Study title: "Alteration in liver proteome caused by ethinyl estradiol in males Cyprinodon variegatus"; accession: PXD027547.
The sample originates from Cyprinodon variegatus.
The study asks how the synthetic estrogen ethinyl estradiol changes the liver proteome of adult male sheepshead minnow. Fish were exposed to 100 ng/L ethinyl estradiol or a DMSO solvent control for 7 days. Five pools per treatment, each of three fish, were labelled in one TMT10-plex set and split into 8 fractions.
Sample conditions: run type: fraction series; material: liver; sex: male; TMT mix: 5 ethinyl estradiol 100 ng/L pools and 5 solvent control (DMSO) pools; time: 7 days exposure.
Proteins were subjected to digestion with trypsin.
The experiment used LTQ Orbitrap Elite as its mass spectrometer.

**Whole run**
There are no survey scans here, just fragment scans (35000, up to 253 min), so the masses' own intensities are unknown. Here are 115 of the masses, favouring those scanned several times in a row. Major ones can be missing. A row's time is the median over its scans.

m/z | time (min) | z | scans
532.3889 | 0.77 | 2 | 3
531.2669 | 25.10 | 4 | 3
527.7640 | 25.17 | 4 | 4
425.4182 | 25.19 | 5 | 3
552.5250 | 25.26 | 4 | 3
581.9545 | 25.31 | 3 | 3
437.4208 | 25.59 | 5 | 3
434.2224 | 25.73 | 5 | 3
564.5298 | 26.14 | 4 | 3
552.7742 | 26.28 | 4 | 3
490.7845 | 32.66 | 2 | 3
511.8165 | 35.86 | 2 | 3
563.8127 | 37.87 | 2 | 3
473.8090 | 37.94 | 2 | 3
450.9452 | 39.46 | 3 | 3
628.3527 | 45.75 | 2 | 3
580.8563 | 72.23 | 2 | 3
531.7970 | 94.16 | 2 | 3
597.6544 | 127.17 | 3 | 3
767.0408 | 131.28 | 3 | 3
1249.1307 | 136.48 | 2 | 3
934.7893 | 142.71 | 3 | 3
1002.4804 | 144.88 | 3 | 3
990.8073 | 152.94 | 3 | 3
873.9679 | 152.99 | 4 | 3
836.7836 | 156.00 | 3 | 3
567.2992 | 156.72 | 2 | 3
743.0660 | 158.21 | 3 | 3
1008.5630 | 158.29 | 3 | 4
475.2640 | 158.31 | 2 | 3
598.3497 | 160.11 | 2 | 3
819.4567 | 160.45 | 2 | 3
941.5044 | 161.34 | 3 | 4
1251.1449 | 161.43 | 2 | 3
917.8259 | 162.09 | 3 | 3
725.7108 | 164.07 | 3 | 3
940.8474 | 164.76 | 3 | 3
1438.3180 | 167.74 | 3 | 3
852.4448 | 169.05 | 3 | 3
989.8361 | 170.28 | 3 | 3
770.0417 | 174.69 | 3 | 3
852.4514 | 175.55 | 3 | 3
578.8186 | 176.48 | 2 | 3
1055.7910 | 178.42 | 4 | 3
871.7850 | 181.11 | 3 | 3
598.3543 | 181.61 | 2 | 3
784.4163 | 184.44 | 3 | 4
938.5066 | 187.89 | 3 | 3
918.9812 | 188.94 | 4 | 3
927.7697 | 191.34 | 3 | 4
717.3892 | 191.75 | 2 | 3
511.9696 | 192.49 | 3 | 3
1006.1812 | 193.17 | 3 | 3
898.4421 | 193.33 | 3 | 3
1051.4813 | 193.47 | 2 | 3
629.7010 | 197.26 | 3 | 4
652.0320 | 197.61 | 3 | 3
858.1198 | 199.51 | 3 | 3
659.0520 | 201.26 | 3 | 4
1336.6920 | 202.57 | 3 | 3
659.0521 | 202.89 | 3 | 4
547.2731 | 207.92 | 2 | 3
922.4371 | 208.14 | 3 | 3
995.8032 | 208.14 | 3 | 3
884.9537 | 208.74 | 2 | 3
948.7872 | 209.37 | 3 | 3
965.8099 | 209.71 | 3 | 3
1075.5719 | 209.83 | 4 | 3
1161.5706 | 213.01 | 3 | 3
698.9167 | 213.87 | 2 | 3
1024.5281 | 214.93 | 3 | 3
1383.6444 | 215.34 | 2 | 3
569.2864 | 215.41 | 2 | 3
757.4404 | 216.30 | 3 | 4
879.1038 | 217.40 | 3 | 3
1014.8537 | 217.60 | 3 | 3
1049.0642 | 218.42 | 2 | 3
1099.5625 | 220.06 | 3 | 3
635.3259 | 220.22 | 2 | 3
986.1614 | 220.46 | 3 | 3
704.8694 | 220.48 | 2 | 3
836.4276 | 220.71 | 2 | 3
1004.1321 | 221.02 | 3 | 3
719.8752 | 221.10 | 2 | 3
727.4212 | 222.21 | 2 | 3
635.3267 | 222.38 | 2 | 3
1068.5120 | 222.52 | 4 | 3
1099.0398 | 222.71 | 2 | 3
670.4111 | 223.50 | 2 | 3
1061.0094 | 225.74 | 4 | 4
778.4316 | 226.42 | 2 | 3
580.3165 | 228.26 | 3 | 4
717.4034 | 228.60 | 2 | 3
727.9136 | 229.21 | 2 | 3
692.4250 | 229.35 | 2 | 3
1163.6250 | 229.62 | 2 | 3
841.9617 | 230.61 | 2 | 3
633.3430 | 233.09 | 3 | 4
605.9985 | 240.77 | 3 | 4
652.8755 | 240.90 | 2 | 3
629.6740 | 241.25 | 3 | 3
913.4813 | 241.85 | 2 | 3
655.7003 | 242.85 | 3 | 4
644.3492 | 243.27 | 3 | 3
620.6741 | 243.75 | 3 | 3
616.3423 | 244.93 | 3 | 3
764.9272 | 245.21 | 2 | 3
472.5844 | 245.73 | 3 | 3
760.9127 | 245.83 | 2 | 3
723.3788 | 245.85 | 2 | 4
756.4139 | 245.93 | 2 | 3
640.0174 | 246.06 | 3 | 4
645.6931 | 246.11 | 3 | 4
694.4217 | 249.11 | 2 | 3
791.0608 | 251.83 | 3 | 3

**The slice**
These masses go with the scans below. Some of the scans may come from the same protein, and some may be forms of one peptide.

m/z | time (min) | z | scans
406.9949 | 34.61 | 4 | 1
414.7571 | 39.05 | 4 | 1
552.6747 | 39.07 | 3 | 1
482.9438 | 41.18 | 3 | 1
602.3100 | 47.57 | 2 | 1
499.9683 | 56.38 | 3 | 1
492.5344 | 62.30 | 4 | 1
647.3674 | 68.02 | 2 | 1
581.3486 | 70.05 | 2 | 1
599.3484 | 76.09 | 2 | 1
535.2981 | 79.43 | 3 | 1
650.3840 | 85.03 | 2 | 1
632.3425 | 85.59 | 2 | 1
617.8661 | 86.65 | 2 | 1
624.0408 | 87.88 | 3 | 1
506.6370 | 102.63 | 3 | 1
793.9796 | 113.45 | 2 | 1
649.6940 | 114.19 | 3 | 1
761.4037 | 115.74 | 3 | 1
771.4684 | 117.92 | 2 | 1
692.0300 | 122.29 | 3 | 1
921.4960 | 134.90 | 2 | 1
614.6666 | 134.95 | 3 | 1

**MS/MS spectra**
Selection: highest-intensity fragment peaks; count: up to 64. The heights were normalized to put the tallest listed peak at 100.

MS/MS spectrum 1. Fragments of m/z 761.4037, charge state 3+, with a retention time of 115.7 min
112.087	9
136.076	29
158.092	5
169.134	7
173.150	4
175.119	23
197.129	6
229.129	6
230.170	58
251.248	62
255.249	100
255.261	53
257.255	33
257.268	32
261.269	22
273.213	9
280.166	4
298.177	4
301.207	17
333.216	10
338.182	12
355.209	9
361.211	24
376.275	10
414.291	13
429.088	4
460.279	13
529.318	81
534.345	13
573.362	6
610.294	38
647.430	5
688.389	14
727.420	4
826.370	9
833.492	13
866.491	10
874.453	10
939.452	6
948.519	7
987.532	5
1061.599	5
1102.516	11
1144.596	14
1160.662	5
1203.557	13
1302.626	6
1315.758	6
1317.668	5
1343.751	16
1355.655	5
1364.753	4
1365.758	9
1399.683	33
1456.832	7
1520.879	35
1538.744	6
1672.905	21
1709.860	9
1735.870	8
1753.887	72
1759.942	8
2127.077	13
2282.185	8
Match: [+229.1629]-ALDPTRPVTYITDSNYAR
Certainty: 99%
Source protein: Beta-glucuronidase (A0A3Q2D076)
Ion assignments: 175.119 is y1 | 610.294 is y5 | 826.370 is y7 | 939.452 is y8 | 1102.516 is y9 | 1203.557 is y10 | 1302.626 is y11 | 1399.683 is y12 | 1753.887 is y15 | 301.207 is b1 | 414.291 is b2 | 529.318 is b3 | 727.420 is b5 | 1343.751 is b10 | 1456.832 is b11 | 1672.905 is b13 | 1759.942 is b14 | 158.092 is y1-17 | 229.129 is y2-17 | 1735.870 is y15-18 | 866.491 is b6-17 | 273.213 is a1 | 1315.758 is a10 | 2282.185 is p | 169.134 is int(PV-28) | 197.129 is int(PV) | 280.166 is int(PVT-18) | 298.177 is int(PVT) | 355.209 is int(PTR) | 112.087 is imm(R-17) | 136.076 is imm(Y) | 230.170 is tag ion
Likely interfering peptide: [+229.1629]-MVLDGEIGTK[+229.1629], 2+, precursor 760.94. Ions: 376.275 is y1 | 460.279 is b2 | 534.345 is y3 | 573.362 is b3 | 647.430 is y4 | 688.389 is b4 | 833.492 is y6 | 874.453 is b6 | 948.519 is y7 | 987.532 is b7 | 1061.599 is y8

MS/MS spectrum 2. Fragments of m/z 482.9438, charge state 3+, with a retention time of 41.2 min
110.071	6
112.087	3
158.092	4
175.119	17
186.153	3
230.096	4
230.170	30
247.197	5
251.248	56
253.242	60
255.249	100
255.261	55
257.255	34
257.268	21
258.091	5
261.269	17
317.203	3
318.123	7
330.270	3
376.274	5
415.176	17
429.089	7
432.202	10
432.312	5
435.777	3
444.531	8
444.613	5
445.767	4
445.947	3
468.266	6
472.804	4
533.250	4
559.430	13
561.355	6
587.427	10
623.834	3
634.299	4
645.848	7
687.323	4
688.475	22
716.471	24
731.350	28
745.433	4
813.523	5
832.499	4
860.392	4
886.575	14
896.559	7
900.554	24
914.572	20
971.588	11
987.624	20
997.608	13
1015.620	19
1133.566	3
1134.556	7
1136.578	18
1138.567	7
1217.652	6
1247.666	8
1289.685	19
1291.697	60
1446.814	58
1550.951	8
Match: [+229.1629]-K[+229.1629]EPTTPC[+57.0215]R
Certainty: 99%
Source protein: Beta-glucuronidase (A0A3Q2D076)
Ion assignments: 175.119 is y1 | 432.202 is y3 | 533.250 is y4 | 634.299 is y5 | 731.350 is y6 | 860.392 is y7 | 587.427 is b1 | 716.471 is b2 | 813.523 is b3 | 914.572 is b4 | 1015.620 is b5 | 158.092 is y1-17 | 318.123 is y2-17 | 415.176 is y3-17 | 896.559 is b4-18 | 997.608 is b5-18 | 559.430 is a1 | 688.475 is a2 | 886.575 is a4 | 987.624 is a5 | 1446.814 is p | 112.087 is imm(R-17) | 230.170 is tag ion

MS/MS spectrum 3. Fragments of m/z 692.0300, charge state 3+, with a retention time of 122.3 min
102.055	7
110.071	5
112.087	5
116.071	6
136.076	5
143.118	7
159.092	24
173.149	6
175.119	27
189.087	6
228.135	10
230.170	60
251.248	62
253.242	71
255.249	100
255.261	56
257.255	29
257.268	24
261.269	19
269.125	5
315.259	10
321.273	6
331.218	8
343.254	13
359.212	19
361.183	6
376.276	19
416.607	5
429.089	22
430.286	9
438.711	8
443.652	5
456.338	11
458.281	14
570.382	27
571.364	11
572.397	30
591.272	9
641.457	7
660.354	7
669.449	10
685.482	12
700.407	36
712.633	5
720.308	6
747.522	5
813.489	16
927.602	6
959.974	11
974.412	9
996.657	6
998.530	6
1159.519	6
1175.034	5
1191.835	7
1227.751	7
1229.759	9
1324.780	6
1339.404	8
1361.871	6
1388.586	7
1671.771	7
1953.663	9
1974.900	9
Match: [+229.1629]-ILNVWEVDRETEGER
Certainty: 98%
Source protein: Poly [ADP-ribose] polymerase (A0A3Q2DKA8)
Ion assignments: 175.119 is y1 | 361.183 is y3 | 591.272 is y5 | 438.711 is y7^2 | 343.254 is b1 | 456.338 is b2 | 570.382 is b3 | 669.449 is b4 | 974.412 is y8-17 | 315.259 is a1 | 641.457 is a4 | 102.055 is imm(E) | 112.087 is imm(R-17) | 159.092 is imm(W) | 230.170 is tag ion

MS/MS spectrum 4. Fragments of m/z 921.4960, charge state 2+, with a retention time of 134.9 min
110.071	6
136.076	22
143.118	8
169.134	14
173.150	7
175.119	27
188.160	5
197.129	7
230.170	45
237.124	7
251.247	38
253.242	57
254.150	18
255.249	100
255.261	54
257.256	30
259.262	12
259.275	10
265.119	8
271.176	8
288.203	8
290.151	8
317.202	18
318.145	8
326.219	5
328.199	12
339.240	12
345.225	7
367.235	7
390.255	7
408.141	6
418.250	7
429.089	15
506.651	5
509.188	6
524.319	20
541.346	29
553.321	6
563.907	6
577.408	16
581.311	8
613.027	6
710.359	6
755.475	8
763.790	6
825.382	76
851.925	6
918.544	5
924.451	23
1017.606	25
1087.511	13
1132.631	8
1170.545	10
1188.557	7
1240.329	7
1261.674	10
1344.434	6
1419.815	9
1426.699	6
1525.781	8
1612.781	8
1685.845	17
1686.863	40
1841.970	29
Match: [+229.1629]-STYEDVYTLPVGIR
Certainty: 99%
Source protein: Beta-glucuronidase (A0A3Q2D076)
Ion assignments: 175.119 is y1 | 288.203 is y2 | 345.225 is y3 | 541.346 is y5 | 755.475 is y7 | 918.544 is y8 | 1017.606 is y9 | 1132.631 is y10 | 1261.674 is y11 | 1525.781 is y13 | 317.202 is b1 | 418.250 is b2 | 581.311 is b3 | 710.359 is b4 | 825.382 is b5 | 924.451 is b6 | 1087.511 is b7 | 1188.557 is b8 | 271.176 is y2-17 | 328.199 is y3-17 | 524.319 is y5-17 | 1170.545 is b8-18 | 390.255 is a2 | 553.321 is a3 | 254.150 is int(PVG) | 367.235 is int(LPVG) | 408.141 is int(YED) | 509.188 is int(TYED) | 136.076 is imm(Y) | 230.170 is tag ion

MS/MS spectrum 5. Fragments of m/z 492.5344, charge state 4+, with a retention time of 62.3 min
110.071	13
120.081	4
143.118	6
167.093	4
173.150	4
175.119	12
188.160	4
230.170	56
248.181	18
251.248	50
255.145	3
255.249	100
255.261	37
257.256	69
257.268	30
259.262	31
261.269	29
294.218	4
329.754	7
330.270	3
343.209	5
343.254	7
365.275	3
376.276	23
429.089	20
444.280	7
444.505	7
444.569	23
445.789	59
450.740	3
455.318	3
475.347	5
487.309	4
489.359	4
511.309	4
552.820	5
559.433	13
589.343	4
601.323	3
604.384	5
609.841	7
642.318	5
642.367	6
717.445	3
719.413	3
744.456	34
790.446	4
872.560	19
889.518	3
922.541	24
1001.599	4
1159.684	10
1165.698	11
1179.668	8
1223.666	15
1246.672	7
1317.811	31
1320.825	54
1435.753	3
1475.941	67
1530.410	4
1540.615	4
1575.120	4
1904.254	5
Match: [+229.1629]-K[+229.1629]GYDVSDPK[+229.1629]DR
Certainty: 45%
Also possible: something unlisted [55%]
Source protein: Proteoglycan 4-like (A0A3Q2E823), if the peptide is right
Ion assignments: 175.119 is y1 | 744.456 is y4 | 294.218 is b1^2 | 922.541 is b4 | 511.309 is b5^2 | 1223.666 is b7 | 559.433 is a1 | 230.170 is tag ion

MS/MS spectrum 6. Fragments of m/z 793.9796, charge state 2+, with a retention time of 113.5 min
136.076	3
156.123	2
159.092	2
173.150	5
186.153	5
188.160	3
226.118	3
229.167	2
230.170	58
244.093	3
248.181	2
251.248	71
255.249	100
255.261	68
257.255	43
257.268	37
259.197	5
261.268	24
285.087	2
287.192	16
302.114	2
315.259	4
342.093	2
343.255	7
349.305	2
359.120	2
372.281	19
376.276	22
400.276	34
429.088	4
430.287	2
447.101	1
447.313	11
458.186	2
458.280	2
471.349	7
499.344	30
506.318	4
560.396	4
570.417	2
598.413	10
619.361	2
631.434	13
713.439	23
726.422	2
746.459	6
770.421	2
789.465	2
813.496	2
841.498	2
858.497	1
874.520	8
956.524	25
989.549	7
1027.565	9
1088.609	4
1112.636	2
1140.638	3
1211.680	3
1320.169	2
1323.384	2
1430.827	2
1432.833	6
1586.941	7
Match: [+229.1629]-GLVVDQDALAK[+229.1629]
Certainty: 99%
Source protein: Glyoxylate reductase/hydroxypyruvate reductase (A0A3Q2GC57)
Ion assignments: 376.276 is y1 | 447.313 is y2 | 560.396 is y3 | 631.434 is y4 | 746.459 is y5 | 874.520 is y6 | 989.549 is y7 | 1088.609 is y8 | 287.192 is b1 | 400.276 is b2 | 499.344 is b3 | 598.413 is b4 | 713.439 is b5 | 841.498 is b6 | 956.524 is b7 | 1027.565 is b8 | 1140.638 is b9 | 1211.680 is b10 | 430.287 is y2-17 | 259.197 is a1 | 372.281 is a2 | 471.349 is a3 | 570.417 is a4 | 1586.941 is p | 359.120 is int(DQD) | 458.186 is int(VDQD) | 230.170 is tag ion

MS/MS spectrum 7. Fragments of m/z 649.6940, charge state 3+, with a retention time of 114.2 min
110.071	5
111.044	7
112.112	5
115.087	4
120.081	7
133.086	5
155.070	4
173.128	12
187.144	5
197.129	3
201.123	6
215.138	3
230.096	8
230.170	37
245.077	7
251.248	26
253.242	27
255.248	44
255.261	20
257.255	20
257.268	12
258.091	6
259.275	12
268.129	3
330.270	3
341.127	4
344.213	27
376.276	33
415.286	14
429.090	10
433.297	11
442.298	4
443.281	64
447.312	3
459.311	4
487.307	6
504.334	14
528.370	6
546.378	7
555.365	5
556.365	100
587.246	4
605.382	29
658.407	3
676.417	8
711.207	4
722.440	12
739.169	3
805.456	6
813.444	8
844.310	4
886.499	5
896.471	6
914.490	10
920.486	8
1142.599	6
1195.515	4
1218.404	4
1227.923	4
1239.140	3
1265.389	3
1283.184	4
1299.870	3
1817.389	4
Match: [+229.1629]-NVLPC[+57.0215]TLDEATQK[+229.1629]
Certainty: 99%
Source protein: Poly [ADP-ribose] polymerase (A0A3Q2DKA8)
Ion assignments: 376.276 is y1 | 504.334 is y2 | 605.382 is y3 | 676.417 is y4 | 805.456 is y5 | 920.486 is y6 | 344.213 is b1 | 443.281 is b2 | 556.365 is b3 | 813.444 is b5 | 914.490 is b6 | 1142.599 is b8 | 487.307 is y2-17 | 658.407 is y4-18 | 415.286 is a2 | 528.370 is a3 | 886.499 is a6 | 187.144 is int(TL-28) | 197.129 is int(TL-18) | 215.138 is int(TL) | 230.096 is int(PC[+57.0215]-28) | 245.077 is int(DE) | 258.091 is int(PC[+57.0215]) | 587.246 is int(PC[+57.0215]TLD) | 230.170 is tag ion

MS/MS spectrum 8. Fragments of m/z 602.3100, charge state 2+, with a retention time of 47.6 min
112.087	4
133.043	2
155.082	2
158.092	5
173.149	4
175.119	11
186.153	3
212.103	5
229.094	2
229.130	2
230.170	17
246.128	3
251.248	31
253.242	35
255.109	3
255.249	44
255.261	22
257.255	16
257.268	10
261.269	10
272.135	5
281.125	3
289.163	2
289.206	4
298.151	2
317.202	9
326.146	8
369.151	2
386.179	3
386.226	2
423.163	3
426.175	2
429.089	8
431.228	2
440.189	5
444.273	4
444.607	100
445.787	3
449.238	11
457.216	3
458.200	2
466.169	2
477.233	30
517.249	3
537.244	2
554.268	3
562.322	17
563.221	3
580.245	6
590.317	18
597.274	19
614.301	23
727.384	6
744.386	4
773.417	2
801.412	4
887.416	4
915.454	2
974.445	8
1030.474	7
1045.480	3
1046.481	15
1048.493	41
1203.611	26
Match: [+229.1629]-SC[+57.0215]LPGGNNR
Certainty: 99%
Source protein: Aminopeptidase like 1 (A0A3Q2DV42)
Ion assignments: 175.119 is y1 | 289.163 is y2 | 517.249 is y5 | 614.301 is y6 | 727.384 is y7 | 887.416 is y8 | 317.202 is b1 | 477.233 is b2 | 590.317 is b3 | 744.386 is b5 | 801.412 is b6 | 915.454 is b7 | 158.092 is y1-17 | 272.135 is y2-17 | 386.179 is y3-17 | 597.274 is y6-17 | 289.206 is a1 | 449.238 is a2 | 562.322 is a3 | 773.417 is a6 | 1203.611 is p | 212.103 is int(PGG) | 229.094 is int(GGN) | 326.146 is int(PGGN) | 440.189 is int(PGGNN) | 112.087 is imm(R-17) | 133.043 is imm(C(cam)) | 230.170 is tag ion

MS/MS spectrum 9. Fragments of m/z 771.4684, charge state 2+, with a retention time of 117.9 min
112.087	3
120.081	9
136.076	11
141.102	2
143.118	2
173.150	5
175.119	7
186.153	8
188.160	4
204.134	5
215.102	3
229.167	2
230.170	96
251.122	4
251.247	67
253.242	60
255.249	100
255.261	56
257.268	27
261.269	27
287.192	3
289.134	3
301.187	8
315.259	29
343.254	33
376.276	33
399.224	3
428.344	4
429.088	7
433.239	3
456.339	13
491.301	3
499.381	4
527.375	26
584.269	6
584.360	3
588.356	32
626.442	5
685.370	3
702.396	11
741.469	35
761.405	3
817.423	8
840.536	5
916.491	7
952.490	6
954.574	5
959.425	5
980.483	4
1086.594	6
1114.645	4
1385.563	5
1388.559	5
Match: [+229.1629]-IIAVDVNPDK[+229.1629]
Certainty: 99%
Source protein: Alcohol dehydrogenase 1-like (A0A3Q2GMK4)
Ion assignments: 376.276 is y1 | 491.301 is y2 | 588.356 is y3 | 702.396 is y4 | 916.491 is y6 | 1086.594 is y8 | 343.254 is b1 | 456.339 is b2 | 527.375 is b3 | 626.442 is b4 | 741.469 is b5 | 840.536 is b6 | 954.574 is b7 | 685.370 is y4-17 | 315.259 is a1 | 428.344 is a2 | 499.381 is a3 | 399.224 is int(IAVD) | 230.170 is tag ion

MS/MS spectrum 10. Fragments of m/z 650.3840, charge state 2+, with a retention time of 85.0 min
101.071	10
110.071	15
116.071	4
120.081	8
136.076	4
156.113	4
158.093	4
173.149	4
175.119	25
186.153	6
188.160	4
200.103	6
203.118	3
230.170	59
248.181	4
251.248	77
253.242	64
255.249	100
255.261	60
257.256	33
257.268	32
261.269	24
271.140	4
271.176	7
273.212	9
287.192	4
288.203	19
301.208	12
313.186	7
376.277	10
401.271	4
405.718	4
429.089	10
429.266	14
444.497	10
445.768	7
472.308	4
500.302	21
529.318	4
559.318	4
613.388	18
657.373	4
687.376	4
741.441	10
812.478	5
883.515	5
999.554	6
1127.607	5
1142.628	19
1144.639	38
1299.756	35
Match: [+229.1629]-AQALQAAELR
Certainty: 99%
Source protein: Nucleoprotein TPR (A0A3Q2D6B6)
Ion assignments: 175.119 is y1 | 288.203 is y2 | 559.318 is y5 | 687.376 is y6 | 999.554 is y9 | 301.208 is b1 | 429.266 is b2 | 500.302 is b3 | 613.388 is b4 | 741.441 is b5 | 812.478 is b6 | 883.515 is b7 | 158.093 is y1-17 | 271.176 is y2-17 | 273.212 is a1 | 401.271 is a2 | 472.308 is a3 | 1299.756 is p | 271.140 is int(QAA) | 313.186 is int(QAL) | 101.071 is imm(Q) | 230.170 is tag ion

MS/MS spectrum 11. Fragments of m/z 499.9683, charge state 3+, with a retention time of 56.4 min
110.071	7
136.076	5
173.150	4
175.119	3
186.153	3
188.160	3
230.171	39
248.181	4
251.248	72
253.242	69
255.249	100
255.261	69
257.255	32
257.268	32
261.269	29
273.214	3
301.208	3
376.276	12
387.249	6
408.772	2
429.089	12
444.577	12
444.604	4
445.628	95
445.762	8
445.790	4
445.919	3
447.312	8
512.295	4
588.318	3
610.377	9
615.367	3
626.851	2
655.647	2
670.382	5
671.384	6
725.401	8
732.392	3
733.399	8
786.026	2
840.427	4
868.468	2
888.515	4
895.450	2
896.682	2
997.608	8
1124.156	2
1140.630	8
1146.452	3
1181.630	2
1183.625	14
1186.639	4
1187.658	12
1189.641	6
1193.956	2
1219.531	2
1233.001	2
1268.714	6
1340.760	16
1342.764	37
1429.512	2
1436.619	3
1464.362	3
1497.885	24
Match: [+229.1629]-AK[+229.1629]DDYAK[+229.1629]
Certainty: 90%
Source protein: Cingulin (A0A3Q2EKF1)
Ion assignments: 376.276 is y1 | 447.312 is y2 | 610.377 is y3 | 725.401 is y4 | 840.427 is y5 | 301.208 is b1 | 387.249 is b3^2 | 888.515 is b4 | 273.214 is a1 | 1497.885 is p | 136.076 is imm(Y) | 230.171 is tag ion

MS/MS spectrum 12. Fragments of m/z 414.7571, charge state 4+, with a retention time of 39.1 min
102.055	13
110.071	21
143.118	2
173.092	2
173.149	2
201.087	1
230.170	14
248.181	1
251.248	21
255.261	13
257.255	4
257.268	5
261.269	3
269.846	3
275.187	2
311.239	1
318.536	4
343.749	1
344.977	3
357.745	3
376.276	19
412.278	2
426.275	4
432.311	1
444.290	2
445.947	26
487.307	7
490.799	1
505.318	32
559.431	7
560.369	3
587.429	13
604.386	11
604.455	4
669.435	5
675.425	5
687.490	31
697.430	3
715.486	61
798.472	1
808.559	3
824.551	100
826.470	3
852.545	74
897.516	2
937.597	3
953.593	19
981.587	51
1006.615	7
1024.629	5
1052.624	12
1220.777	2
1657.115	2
Match: [+229.1629]-K[+229.1629]QHEAVEK[+229.1629]
Certainty: 99%
Source protein: C-type lectin domain family 17, member A-like (A0A3Q2EJN7)
Ion assignments: 376.276 is y1 | 505.318 is y2 | 604.386 is y3 | 675.425 is y4 | 587.429 is b1 | 715.486 is b2 | 852.545 is b3 | 981.587 is b4 | 1052.624 is b5 | 487.307 is y2-18 | 559.431 is a1 | 687.490 is a2 | 824.551 is a3 | 953.593 is a4 | 1024.629 is a5 | 173.092 is int(EA-28) | 201.087 is int(EA) | 102.055 is imm(E) | 110.071 is imm(H) | 230.170 is tag ion

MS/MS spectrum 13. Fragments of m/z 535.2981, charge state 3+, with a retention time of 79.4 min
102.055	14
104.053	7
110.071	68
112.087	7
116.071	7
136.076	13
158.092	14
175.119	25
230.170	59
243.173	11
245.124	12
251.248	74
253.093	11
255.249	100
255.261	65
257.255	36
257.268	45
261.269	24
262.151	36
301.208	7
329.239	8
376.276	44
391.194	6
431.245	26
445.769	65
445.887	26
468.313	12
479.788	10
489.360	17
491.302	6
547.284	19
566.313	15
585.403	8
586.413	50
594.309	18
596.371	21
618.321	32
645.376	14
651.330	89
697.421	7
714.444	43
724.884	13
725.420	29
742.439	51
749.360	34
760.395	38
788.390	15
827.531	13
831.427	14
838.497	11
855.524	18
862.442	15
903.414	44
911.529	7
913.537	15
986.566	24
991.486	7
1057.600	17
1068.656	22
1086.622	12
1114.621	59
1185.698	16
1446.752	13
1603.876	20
Match: [+229.1629]-VRQEIMAGVESR
Certainty: 99%
Source protein: Alcohol dehydrogenase 1-like (A0A3Q2GMK4)
Ion assignments: 175.119 is y1 | 262.151 is y2 | 391.194 is y3 | 547.284 is y5 | 618.321 is y6 | 749.360 is y7 | 862.442 is y8 | 991.486 is y9 | 329.239 is b1 | 243.173 is b2^2 | 742.439 is b4 | 855.524 is b5 | 986.566 is b6 | 1057.600 is b7 | 1114.621 is b8 | 158.092 is y1-17 | 245.124 is y2-17 | 468.313 is b2-17 | 596.371 is b3-17 | 725.420 is b4-17 | 838.497 is b5-17 | 585.403 is a3 | 714.444 is a4 | 827.531 is a5 | 1086.622 is a8 | 1603.876 is p | 102.055 is imm(E) | 104.053 is imm(M) | 112.087 is imm(R-17) | 230.170 is tag ion
Likely interfering peptide: [+229.1629]-SNYGHDIPLK[+229.1629], 3+, precursor 534.64. Ions: 376.276 is y1 | 431.245 is b2 | 489.360 is y2 | 586.413 is y3 | 594.309 is b3 | 651.330 is b4 | 788.390 is b5 | 903.414 is b6

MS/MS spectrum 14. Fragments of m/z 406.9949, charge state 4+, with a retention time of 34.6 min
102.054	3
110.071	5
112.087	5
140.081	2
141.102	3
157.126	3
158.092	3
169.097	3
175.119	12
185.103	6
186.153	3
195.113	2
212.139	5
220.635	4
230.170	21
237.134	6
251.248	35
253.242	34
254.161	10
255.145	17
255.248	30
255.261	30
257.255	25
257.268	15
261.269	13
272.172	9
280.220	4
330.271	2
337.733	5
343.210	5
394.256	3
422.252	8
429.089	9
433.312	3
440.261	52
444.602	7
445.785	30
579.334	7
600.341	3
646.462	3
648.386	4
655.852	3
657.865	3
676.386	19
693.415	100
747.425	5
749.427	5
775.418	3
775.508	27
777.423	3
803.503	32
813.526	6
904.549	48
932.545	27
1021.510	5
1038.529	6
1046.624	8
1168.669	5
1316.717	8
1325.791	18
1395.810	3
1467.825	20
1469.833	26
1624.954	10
Match: [+229.1629]-K[+229.1629]SEEPRPAPR
Certainty: 99%
Source protein: Small ArfGAP 1 (A0A3Q2GNL3)
Ion assignments: 175.119 is y1 | 272.172 is y2 | 343.210 is y3 | 440.261 is y4 | 220.635 is y4^2 | 693.415 is y6 | 1038.529 is y9 | 337.733 is b2^2 | 803.503 is b3 | 932.545 is b4 | 158.092 is y1-17 | 254.161 is y2-18 | 255.145 is y2-17 | 422.252 is y4-18 | 579.334 is y5-17 | 676.386 is y6-17 | 1021.510 is y9-17 | 1168.669 is b6-17 | 646.462 is a2 | 775.508 is a3 | 904.549 is a4 | 1624.954 is p | 141.102 is int(PA-28) | 169.097 is int(PA) | 102.054 is imm(E) | 112.087 is imm(R-17) | 230.170 is tag ion

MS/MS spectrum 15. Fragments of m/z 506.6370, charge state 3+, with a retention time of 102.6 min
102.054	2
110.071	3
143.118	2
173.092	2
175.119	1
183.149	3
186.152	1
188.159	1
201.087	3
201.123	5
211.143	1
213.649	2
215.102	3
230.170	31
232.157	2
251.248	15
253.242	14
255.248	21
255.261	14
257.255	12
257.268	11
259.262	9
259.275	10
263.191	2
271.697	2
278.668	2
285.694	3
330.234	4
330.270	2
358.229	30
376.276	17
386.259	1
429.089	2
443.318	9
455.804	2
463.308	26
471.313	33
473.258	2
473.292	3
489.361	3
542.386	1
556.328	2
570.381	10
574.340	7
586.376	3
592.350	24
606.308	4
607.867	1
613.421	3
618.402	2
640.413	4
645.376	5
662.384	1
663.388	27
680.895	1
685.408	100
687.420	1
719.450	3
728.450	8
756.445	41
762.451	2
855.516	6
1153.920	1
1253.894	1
Match: [+229.1629]-QIVDAVAESK[+229.1629]
Certainty: 99%
Source protein: H15 domain-containing protein (A0A3Q2DNP9)
Ion assignments: 376.276 is y1 | 463.308 is y2 | 232.157 is y2^2 | 592.350 is y3 | 663.388 is y4 | 762.451 is y5 | 358.229 is b1 | 471.313 is b2 | 570.381 is b3 | 685.408 is b4 | 756.445 is b5 | 855.516 is b6 | 574.340 is y3-18 | 645.376 is y4-18 | 330.234 is a1 | 443.318 is a2 | 542.386 is a3 | 728.450 is a5 | 173.092 is int(AE-28) | 201.087 is int(AE) | 215.102 is int(VD) | 102.054 is imm(E) | 230.170 is tag ion

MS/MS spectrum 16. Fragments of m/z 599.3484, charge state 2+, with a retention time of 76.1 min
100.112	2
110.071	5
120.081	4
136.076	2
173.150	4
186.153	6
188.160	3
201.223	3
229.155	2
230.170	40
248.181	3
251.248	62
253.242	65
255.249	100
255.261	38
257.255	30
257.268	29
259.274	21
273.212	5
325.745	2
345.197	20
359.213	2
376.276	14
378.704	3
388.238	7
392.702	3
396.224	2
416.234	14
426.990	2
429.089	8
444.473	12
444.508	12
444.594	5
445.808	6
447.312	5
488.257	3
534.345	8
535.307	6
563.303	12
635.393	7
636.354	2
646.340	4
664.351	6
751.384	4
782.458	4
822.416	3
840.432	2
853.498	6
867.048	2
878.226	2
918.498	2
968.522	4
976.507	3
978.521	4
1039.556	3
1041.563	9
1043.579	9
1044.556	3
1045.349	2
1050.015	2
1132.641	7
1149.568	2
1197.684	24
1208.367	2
Match: [+229.1629]-DAFTSAK[+229.1629]
Certainty: 99%
Source protein: Poly [ADP-ribose] polymerase (A0A3Q2DKA8)
Ion assignments: 376.276 is y1 | 447.312 is y2 | 534.345 is y3 | 635.393 is y4 | 782.458 is y5 | 853.498 is y6 | 345.197 is b1 | 416.234 is b2 | 563.303 is b3 | 664.351 is b4 | 751.384 is b5 | 822.416 is b6 | 646.340 is b4-18 | 388.238 is a2 | 535.307 is a3 | 636.354 is a4 | 1197.684 is p | 120.081 is imm(F) | 230.170 is tag ion

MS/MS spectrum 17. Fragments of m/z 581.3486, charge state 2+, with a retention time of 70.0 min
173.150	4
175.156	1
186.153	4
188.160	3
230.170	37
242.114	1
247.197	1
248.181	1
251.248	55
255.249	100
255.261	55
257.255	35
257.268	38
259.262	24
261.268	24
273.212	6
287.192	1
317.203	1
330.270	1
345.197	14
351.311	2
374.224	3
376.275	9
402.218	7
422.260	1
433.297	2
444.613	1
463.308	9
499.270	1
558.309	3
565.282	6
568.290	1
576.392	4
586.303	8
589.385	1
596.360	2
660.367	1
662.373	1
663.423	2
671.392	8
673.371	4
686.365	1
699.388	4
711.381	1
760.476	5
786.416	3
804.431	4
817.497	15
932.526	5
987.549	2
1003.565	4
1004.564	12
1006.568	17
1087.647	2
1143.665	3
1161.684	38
Match: [+229.1629]-DGPSLSK[+229.1629]
Certainty: 90%
Source protein: H15 domain-containing protein (A0A3Q2DNP9)
Ion assignments: 376.275 is y1 | 463.308 is y2 | 576.392 is y3 | 663.423 is y4 | 760.476 is y5 | 817.497 is y6 | 345.197 is b1 | 402.218 is b2 | 499.270 is b3 | 586.303 is b4 | 699.388 is b5 | 786.416 is b6 | 568.290 is b4-18 | 317.203 is a1 | 374.224 is a2 | 558.309 is a4 | 671.392 is a5 | 1161.684 is p | 230.170 is tag ion

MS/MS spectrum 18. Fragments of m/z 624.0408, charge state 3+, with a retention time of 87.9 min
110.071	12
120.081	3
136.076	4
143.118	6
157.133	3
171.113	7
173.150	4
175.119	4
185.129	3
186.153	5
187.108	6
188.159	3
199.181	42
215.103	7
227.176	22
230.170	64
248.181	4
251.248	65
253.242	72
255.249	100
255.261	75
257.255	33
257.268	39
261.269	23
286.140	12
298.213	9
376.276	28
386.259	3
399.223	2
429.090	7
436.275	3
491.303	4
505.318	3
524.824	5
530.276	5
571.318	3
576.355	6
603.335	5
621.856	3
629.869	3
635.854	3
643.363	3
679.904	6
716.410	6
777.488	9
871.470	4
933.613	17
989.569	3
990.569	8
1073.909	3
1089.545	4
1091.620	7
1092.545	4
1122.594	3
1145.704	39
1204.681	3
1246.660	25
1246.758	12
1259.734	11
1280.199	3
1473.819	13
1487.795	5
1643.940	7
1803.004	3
Match: IIAVDVNPDK[+229.1629]AEK[+229.1629]
Certainty: 99%
Source protein: Alcohol dehydrogenase 1-like (A0A3Q2GMK4)
Ion assignments: 376.276 is y1 | 505.318 is y2 | 576.355 is y3 | 933.613 is y4 | 524.824 is y5^2 | 1259.734 is y7 | 679.904 is y8^2 | 1473.819 is y9 | 1643.940 is y11 | 227.176 is b2 | 298.213 is b3 | 621.856 is y7-17^2 | 199.181 is a2 | 286.140 is int(AVD) | 399.223 is int(IAVD) | 230.170 is tag ion

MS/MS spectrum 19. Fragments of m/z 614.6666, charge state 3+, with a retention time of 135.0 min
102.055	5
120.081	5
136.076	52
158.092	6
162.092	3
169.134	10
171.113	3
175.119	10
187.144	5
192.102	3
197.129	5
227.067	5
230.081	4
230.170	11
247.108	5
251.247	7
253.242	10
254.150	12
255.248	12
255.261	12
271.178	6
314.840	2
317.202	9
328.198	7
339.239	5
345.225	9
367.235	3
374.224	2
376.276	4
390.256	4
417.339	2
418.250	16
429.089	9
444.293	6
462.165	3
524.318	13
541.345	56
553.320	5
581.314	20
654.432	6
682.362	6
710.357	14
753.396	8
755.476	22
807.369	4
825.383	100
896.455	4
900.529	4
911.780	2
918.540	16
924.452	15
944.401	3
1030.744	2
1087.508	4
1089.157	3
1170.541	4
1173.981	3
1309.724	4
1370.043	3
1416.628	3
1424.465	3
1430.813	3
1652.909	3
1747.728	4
Same neutral mass as scan 4, at another charge and at about the same time. The peaks in common include scan 4's b5, b6, b7, y1, y3, y5, y7 and y8.
Match: [+229.1629]-STYEDVYTLPVGIR
Certainty: 99%
Source protein: Beta-glucuronidase (A0A3Q2D076)
Ion assignments: 175.119 is y1 | 345.225 is y3 | 444.293 is y4 | 541.345 is y5 | 271.178 is y5^2 | 654.432 is y6 | 755.476 is y7 | 918.540 is y8 | 317.202 is b1 | 418.250 is b2 | 581.314 is b3 | 710.357 is b4 | 825.383 is b5 | 924.452 is b6 | 1087.508 is b7 | 158.092 is y1-17 | 328.198 is y3-17 | 524.318 is y5-17 | 900.529 is y8-18 | 807.369 is b5-18 | 1170.541 is b8-18 | 390.256 is a2 | 553.320 is a3 | 682.362 is a4 | 896.455 is a6 | 169.134 is int(PV-28) | 171.113 is int(GI) | 197.129 is int(PV) | 254.150 is int(PVG) | 367.235 is int(LPVG) | 102.055 is imm(E) | 136.076 is imm(Y) | 230.170 is tag ion

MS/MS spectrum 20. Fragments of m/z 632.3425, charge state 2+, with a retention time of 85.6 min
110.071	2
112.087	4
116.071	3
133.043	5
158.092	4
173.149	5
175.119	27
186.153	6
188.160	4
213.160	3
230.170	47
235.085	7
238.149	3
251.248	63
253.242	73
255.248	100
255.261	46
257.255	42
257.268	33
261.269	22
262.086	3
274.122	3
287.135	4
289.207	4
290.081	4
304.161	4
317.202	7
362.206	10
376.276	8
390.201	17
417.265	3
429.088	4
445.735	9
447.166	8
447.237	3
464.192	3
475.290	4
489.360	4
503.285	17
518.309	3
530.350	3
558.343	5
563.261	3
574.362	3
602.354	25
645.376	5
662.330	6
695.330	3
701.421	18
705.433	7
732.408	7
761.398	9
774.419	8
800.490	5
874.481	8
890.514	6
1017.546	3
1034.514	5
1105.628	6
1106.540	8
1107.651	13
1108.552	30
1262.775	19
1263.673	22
Match: [+229.1629]-C[+57.0215]IVVVC[+57.0215]ER
Certainty: 99%
Source protein: Aminopeptidase like 1 (A0A3Q2DV42)
Ion assignments: 175.119 is y1 | 304.161 is y2 | 464.192 is y3 | 563.261 is y4 | 662.330 is y5 | 761.398 is y6 | 874.481 is y7 | 390.201 is b1 | 503.285 is b2 | 602.354 is b3 | 701.421 is b4 | 800.490 is b5 | 158.092 is y1-17 | 287.135 is y2-17 | 447.166 is y3-17 | 362.206 is a1 | 475.290 is a2 | 574.362 is a3 | 1263.673 is p | 112.087 is imm(R-17) | 133.043 is imm(C(cam)) | 230.170 is tag ion

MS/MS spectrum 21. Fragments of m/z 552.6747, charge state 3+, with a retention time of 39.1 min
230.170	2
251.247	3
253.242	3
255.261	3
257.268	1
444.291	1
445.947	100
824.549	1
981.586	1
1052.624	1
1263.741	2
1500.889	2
Match: [+229.1629]-K[+229.1629]QHEAVEK[+229.1629]
Certainty: 90%
Source protein: C-type lectin domain family 17, member A-like (A0A3Q2EJN7)
Ion assignments: 981.586 is b4 | 1052.624 is b5 | 824.549 is a3 | 230.170 is tag ion

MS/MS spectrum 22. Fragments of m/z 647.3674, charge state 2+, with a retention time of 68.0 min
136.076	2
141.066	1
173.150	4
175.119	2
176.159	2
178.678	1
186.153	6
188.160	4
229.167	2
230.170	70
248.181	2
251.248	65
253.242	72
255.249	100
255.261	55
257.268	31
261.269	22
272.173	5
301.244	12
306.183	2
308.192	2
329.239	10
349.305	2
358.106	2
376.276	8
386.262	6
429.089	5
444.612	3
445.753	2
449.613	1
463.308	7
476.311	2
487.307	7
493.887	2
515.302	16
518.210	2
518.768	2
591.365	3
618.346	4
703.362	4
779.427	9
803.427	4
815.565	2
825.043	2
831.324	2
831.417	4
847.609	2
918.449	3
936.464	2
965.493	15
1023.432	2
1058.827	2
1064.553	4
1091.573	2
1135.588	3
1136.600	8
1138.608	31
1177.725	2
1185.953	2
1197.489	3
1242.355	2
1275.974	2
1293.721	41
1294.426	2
Match: [+229.1629]-VGEMGQSK[+229.1629]
Certainty: 90%
Source protein: Poly [ADP-ribose] polymerase (A0A3Q2DKA8)
Ion assignments: 376.276 is y1 | 463.308 is y2 | 591.365 is y3 | 779.427 is y5 | 965.493 is y7 | 329.239 is b1 | 386.262 is b2 | 515.302 is b3 | 703.362 is b5 | 831.417 is b6 | 918.449 is b7 | 301.244 is a1 | 487.307 is a3 | 803.427 is a6 | 1293.721 is p | 230.170 is tag ion

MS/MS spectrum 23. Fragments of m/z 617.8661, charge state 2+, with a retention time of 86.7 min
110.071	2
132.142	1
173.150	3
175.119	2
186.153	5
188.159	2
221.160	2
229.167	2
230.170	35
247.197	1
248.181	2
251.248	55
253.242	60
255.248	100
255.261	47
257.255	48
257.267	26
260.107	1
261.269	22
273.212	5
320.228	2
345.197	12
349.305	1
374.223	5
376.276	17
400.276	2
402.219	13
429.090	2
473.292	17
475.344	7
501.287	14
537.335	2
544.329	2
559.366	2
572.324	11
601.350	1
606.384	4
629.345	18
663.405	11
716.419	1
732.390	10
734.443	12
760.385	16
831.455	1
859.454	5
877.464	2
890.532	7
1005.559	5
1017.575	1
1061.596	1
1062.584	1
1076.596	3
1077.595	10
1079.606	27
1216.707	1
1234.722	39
Match: [+229.1629]-DGVAGMVK[+229.1629]
Certainty: 99%
Source protein: Alcohol dehydrogenase 1-like (A0A3Q2GMK4)
Ion assignments: 376.276 is y1 | 475.344 is y2 | 606.384 is y3 | 663.405 is y4 | 734.443 is y5 | 890.532 is y7 | 345.197 is b1 | 402.219 is b2 | 501.287 is b3 | 572.324 is b4 | 629.345 is b5 | 760.385 is b6 | 859.454 is b7 | 374.223 is a2 | 473.292 is a3 | 544.329 is a4 | 601.350 is a5 | 732.390 is a6 | 831.455 is a7 | 1234.722 is p | 260.107 is int(AGM) | 230.170 is tag ion

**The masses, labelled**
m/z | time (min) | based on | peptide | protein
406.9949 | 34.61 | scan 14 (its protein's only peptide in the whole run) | [+229.1629]-K[+229.1629]SEEPRPAPR | Small ArfGAP 1 (A0A3Q2GNL3) (rests on one peptide)
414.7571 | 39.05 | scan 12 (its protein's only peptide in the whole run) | [+229.1629]-K[+229.1629]QHEAVEK[+229.1629] | C-type lectin domain family 17, member A-like (A0A3Q2EJN7) (rests on one peptide)
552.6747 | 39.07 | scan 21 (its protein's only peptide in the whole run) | [+229.1629]-K[+229.1629]QHEAVEK[+229.1629] | C-type lectin domain family 17, member A-like (A0A3Q2EJN7) (rests on one peptide)
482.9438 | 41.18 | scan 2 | [+229.1629]-K[+229.1629]EPTTPC[+57.0215]R | Beta-glucuronidase (A0A3Q2D076)
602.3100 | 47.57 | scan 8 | [+229.1629]-SC[+57.0215]LPGGNNR | Aminopeptidase like 1 (A0A3Q2DV42)
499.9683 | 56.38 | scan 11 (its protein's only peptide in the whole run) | [+229.1629]-AK[+229.1629]DDYAK[+229.1629] | Cingulin (A0A3Q2EKF1) (rests on one peptide)
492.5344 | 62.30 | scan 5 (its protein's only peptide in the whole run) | [+229.1629]-K[+229.1629]GYDVSDPK[+229.1629]DR (only a guess) | Proteoglycan 4-like (A0A3Q2E823), if the peptide is right (rests on one peptide)
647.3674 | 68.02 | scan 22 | [+229.1629]-VGEMGQSK[+229.1629] | Poly [ADP-ribose] polymerase (A0A3Q2DKA8)
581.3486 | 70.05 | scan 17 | [+229.1629]-DGPSLSK[+229.1629] | H15 domain-containing protein (A0A3Q2DNP9)
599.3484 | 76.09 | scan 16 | [+229.1629]-DAFTSAK[+229.1629] | Poly [ADP-ribose] polymerase (A0A3Q2DKA8)
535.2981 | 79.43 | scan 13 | [+229.1629]-VRQEIMAGVESR | Alcohol dehydrogenase 1-like (A0A3Q2GMK4)
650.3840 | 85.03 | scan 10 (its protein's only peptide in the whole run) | [+229.1629]-AQALQAAELR | Nucleoprotein TPR (A0A3Q2D6B6) (rests on one peptide)
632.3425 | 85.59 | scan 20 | [+229.1629]-C[+57.0215]IVVVC[+57.0215]ER | Aminopeptidase like 1 (A0A3Q2DV42)
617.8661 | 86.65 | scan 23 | [+229.1629]-DGVAGMVK[+229.1629] | Alcohol dehydrogenase 1-like (A0A3Q2GMK4)
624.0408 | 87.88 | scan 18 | IIAVDVNPDK[+229.1629]AEK[+229.1629] | Alcohol dehydrogenase 1-like (A0A3Q2GMK4)
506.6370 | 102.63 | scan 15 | [+229.1629]-QIVDAVAESK[+229.1629] | H15 domain-containing protein (A0A3Q2DNP9)
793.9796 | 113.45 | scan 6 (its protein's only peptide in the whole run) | [+229.1629]-GLVVDQDALAK[+229.1629] | Glyoxylate reductase/hydroxypyruvate reductase (A0A3Q2GC57) (rests on one peptide)
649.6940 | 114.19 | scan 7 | [+229.1629]-NVLPC[+57.0215]TLDEATQK[+229.1629] | Poly [ADP-ribose] polymerase (A0A3Q2DKA8)
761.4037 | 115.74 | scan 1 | [+229.1629]-ALDPTRPVTYITDSNYAR | Beta-glucuronidase (A0A3Q2D076)
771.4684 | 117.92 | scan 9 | [+229.1629]-IIAVDVNPDK[+229.1629] | Alcohol dehydrogenase 1-like (A0A3Q2GMK4)
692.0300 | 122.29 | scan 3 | [+229.1629]-ILNVWEVDRETEGER | Poly [ADP-ribose] polymerase (A0A3Q2DKA8)
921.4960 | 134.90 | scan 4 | [+229.1629]-STYEDVYTLPVGIR | Beta-glucuronidase (A0A3Q2D076)
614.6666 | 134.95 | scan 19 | [+229.1629]-STYEDVYTLPVGIR | Beta-glucuronidase (A0A3Q2D076)

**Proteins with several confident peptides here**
- Scans 1, 2, 4 and 19: 3 peptides of Beta-glucuronidase (A0A3Q2D076). These scans cover residues 153-160, 307-320 and 465-482 of its 639 residues.
- Scans 3, 7, 16 and 22: 4 peptides of Poly [ADP-ribose] polymerase (A0A3Q2DKA8). These scans cover residues 24-30, 98-105, 172-184 and 349-363 of its 525 residues.
- Scans 8 and 20: 2 peptides of Aminopeptidase like 1 (A0A3Q2DV42). These scans cover residues 101-117 of its 432 residues.
- Scans 9, 13, 18 and 23: 4 peptides of Alcohol dehydrogenase 1-like (A0A3Q2GMK4). These scans cover residues 120-131, 221-233 and 327-334 of its 378 residues.
- Scans 15 and 17: 2 peptides of H15 domain-containing protein (A0A3Q2DNP9). These scans cover residues 29-45 of its 113 residues.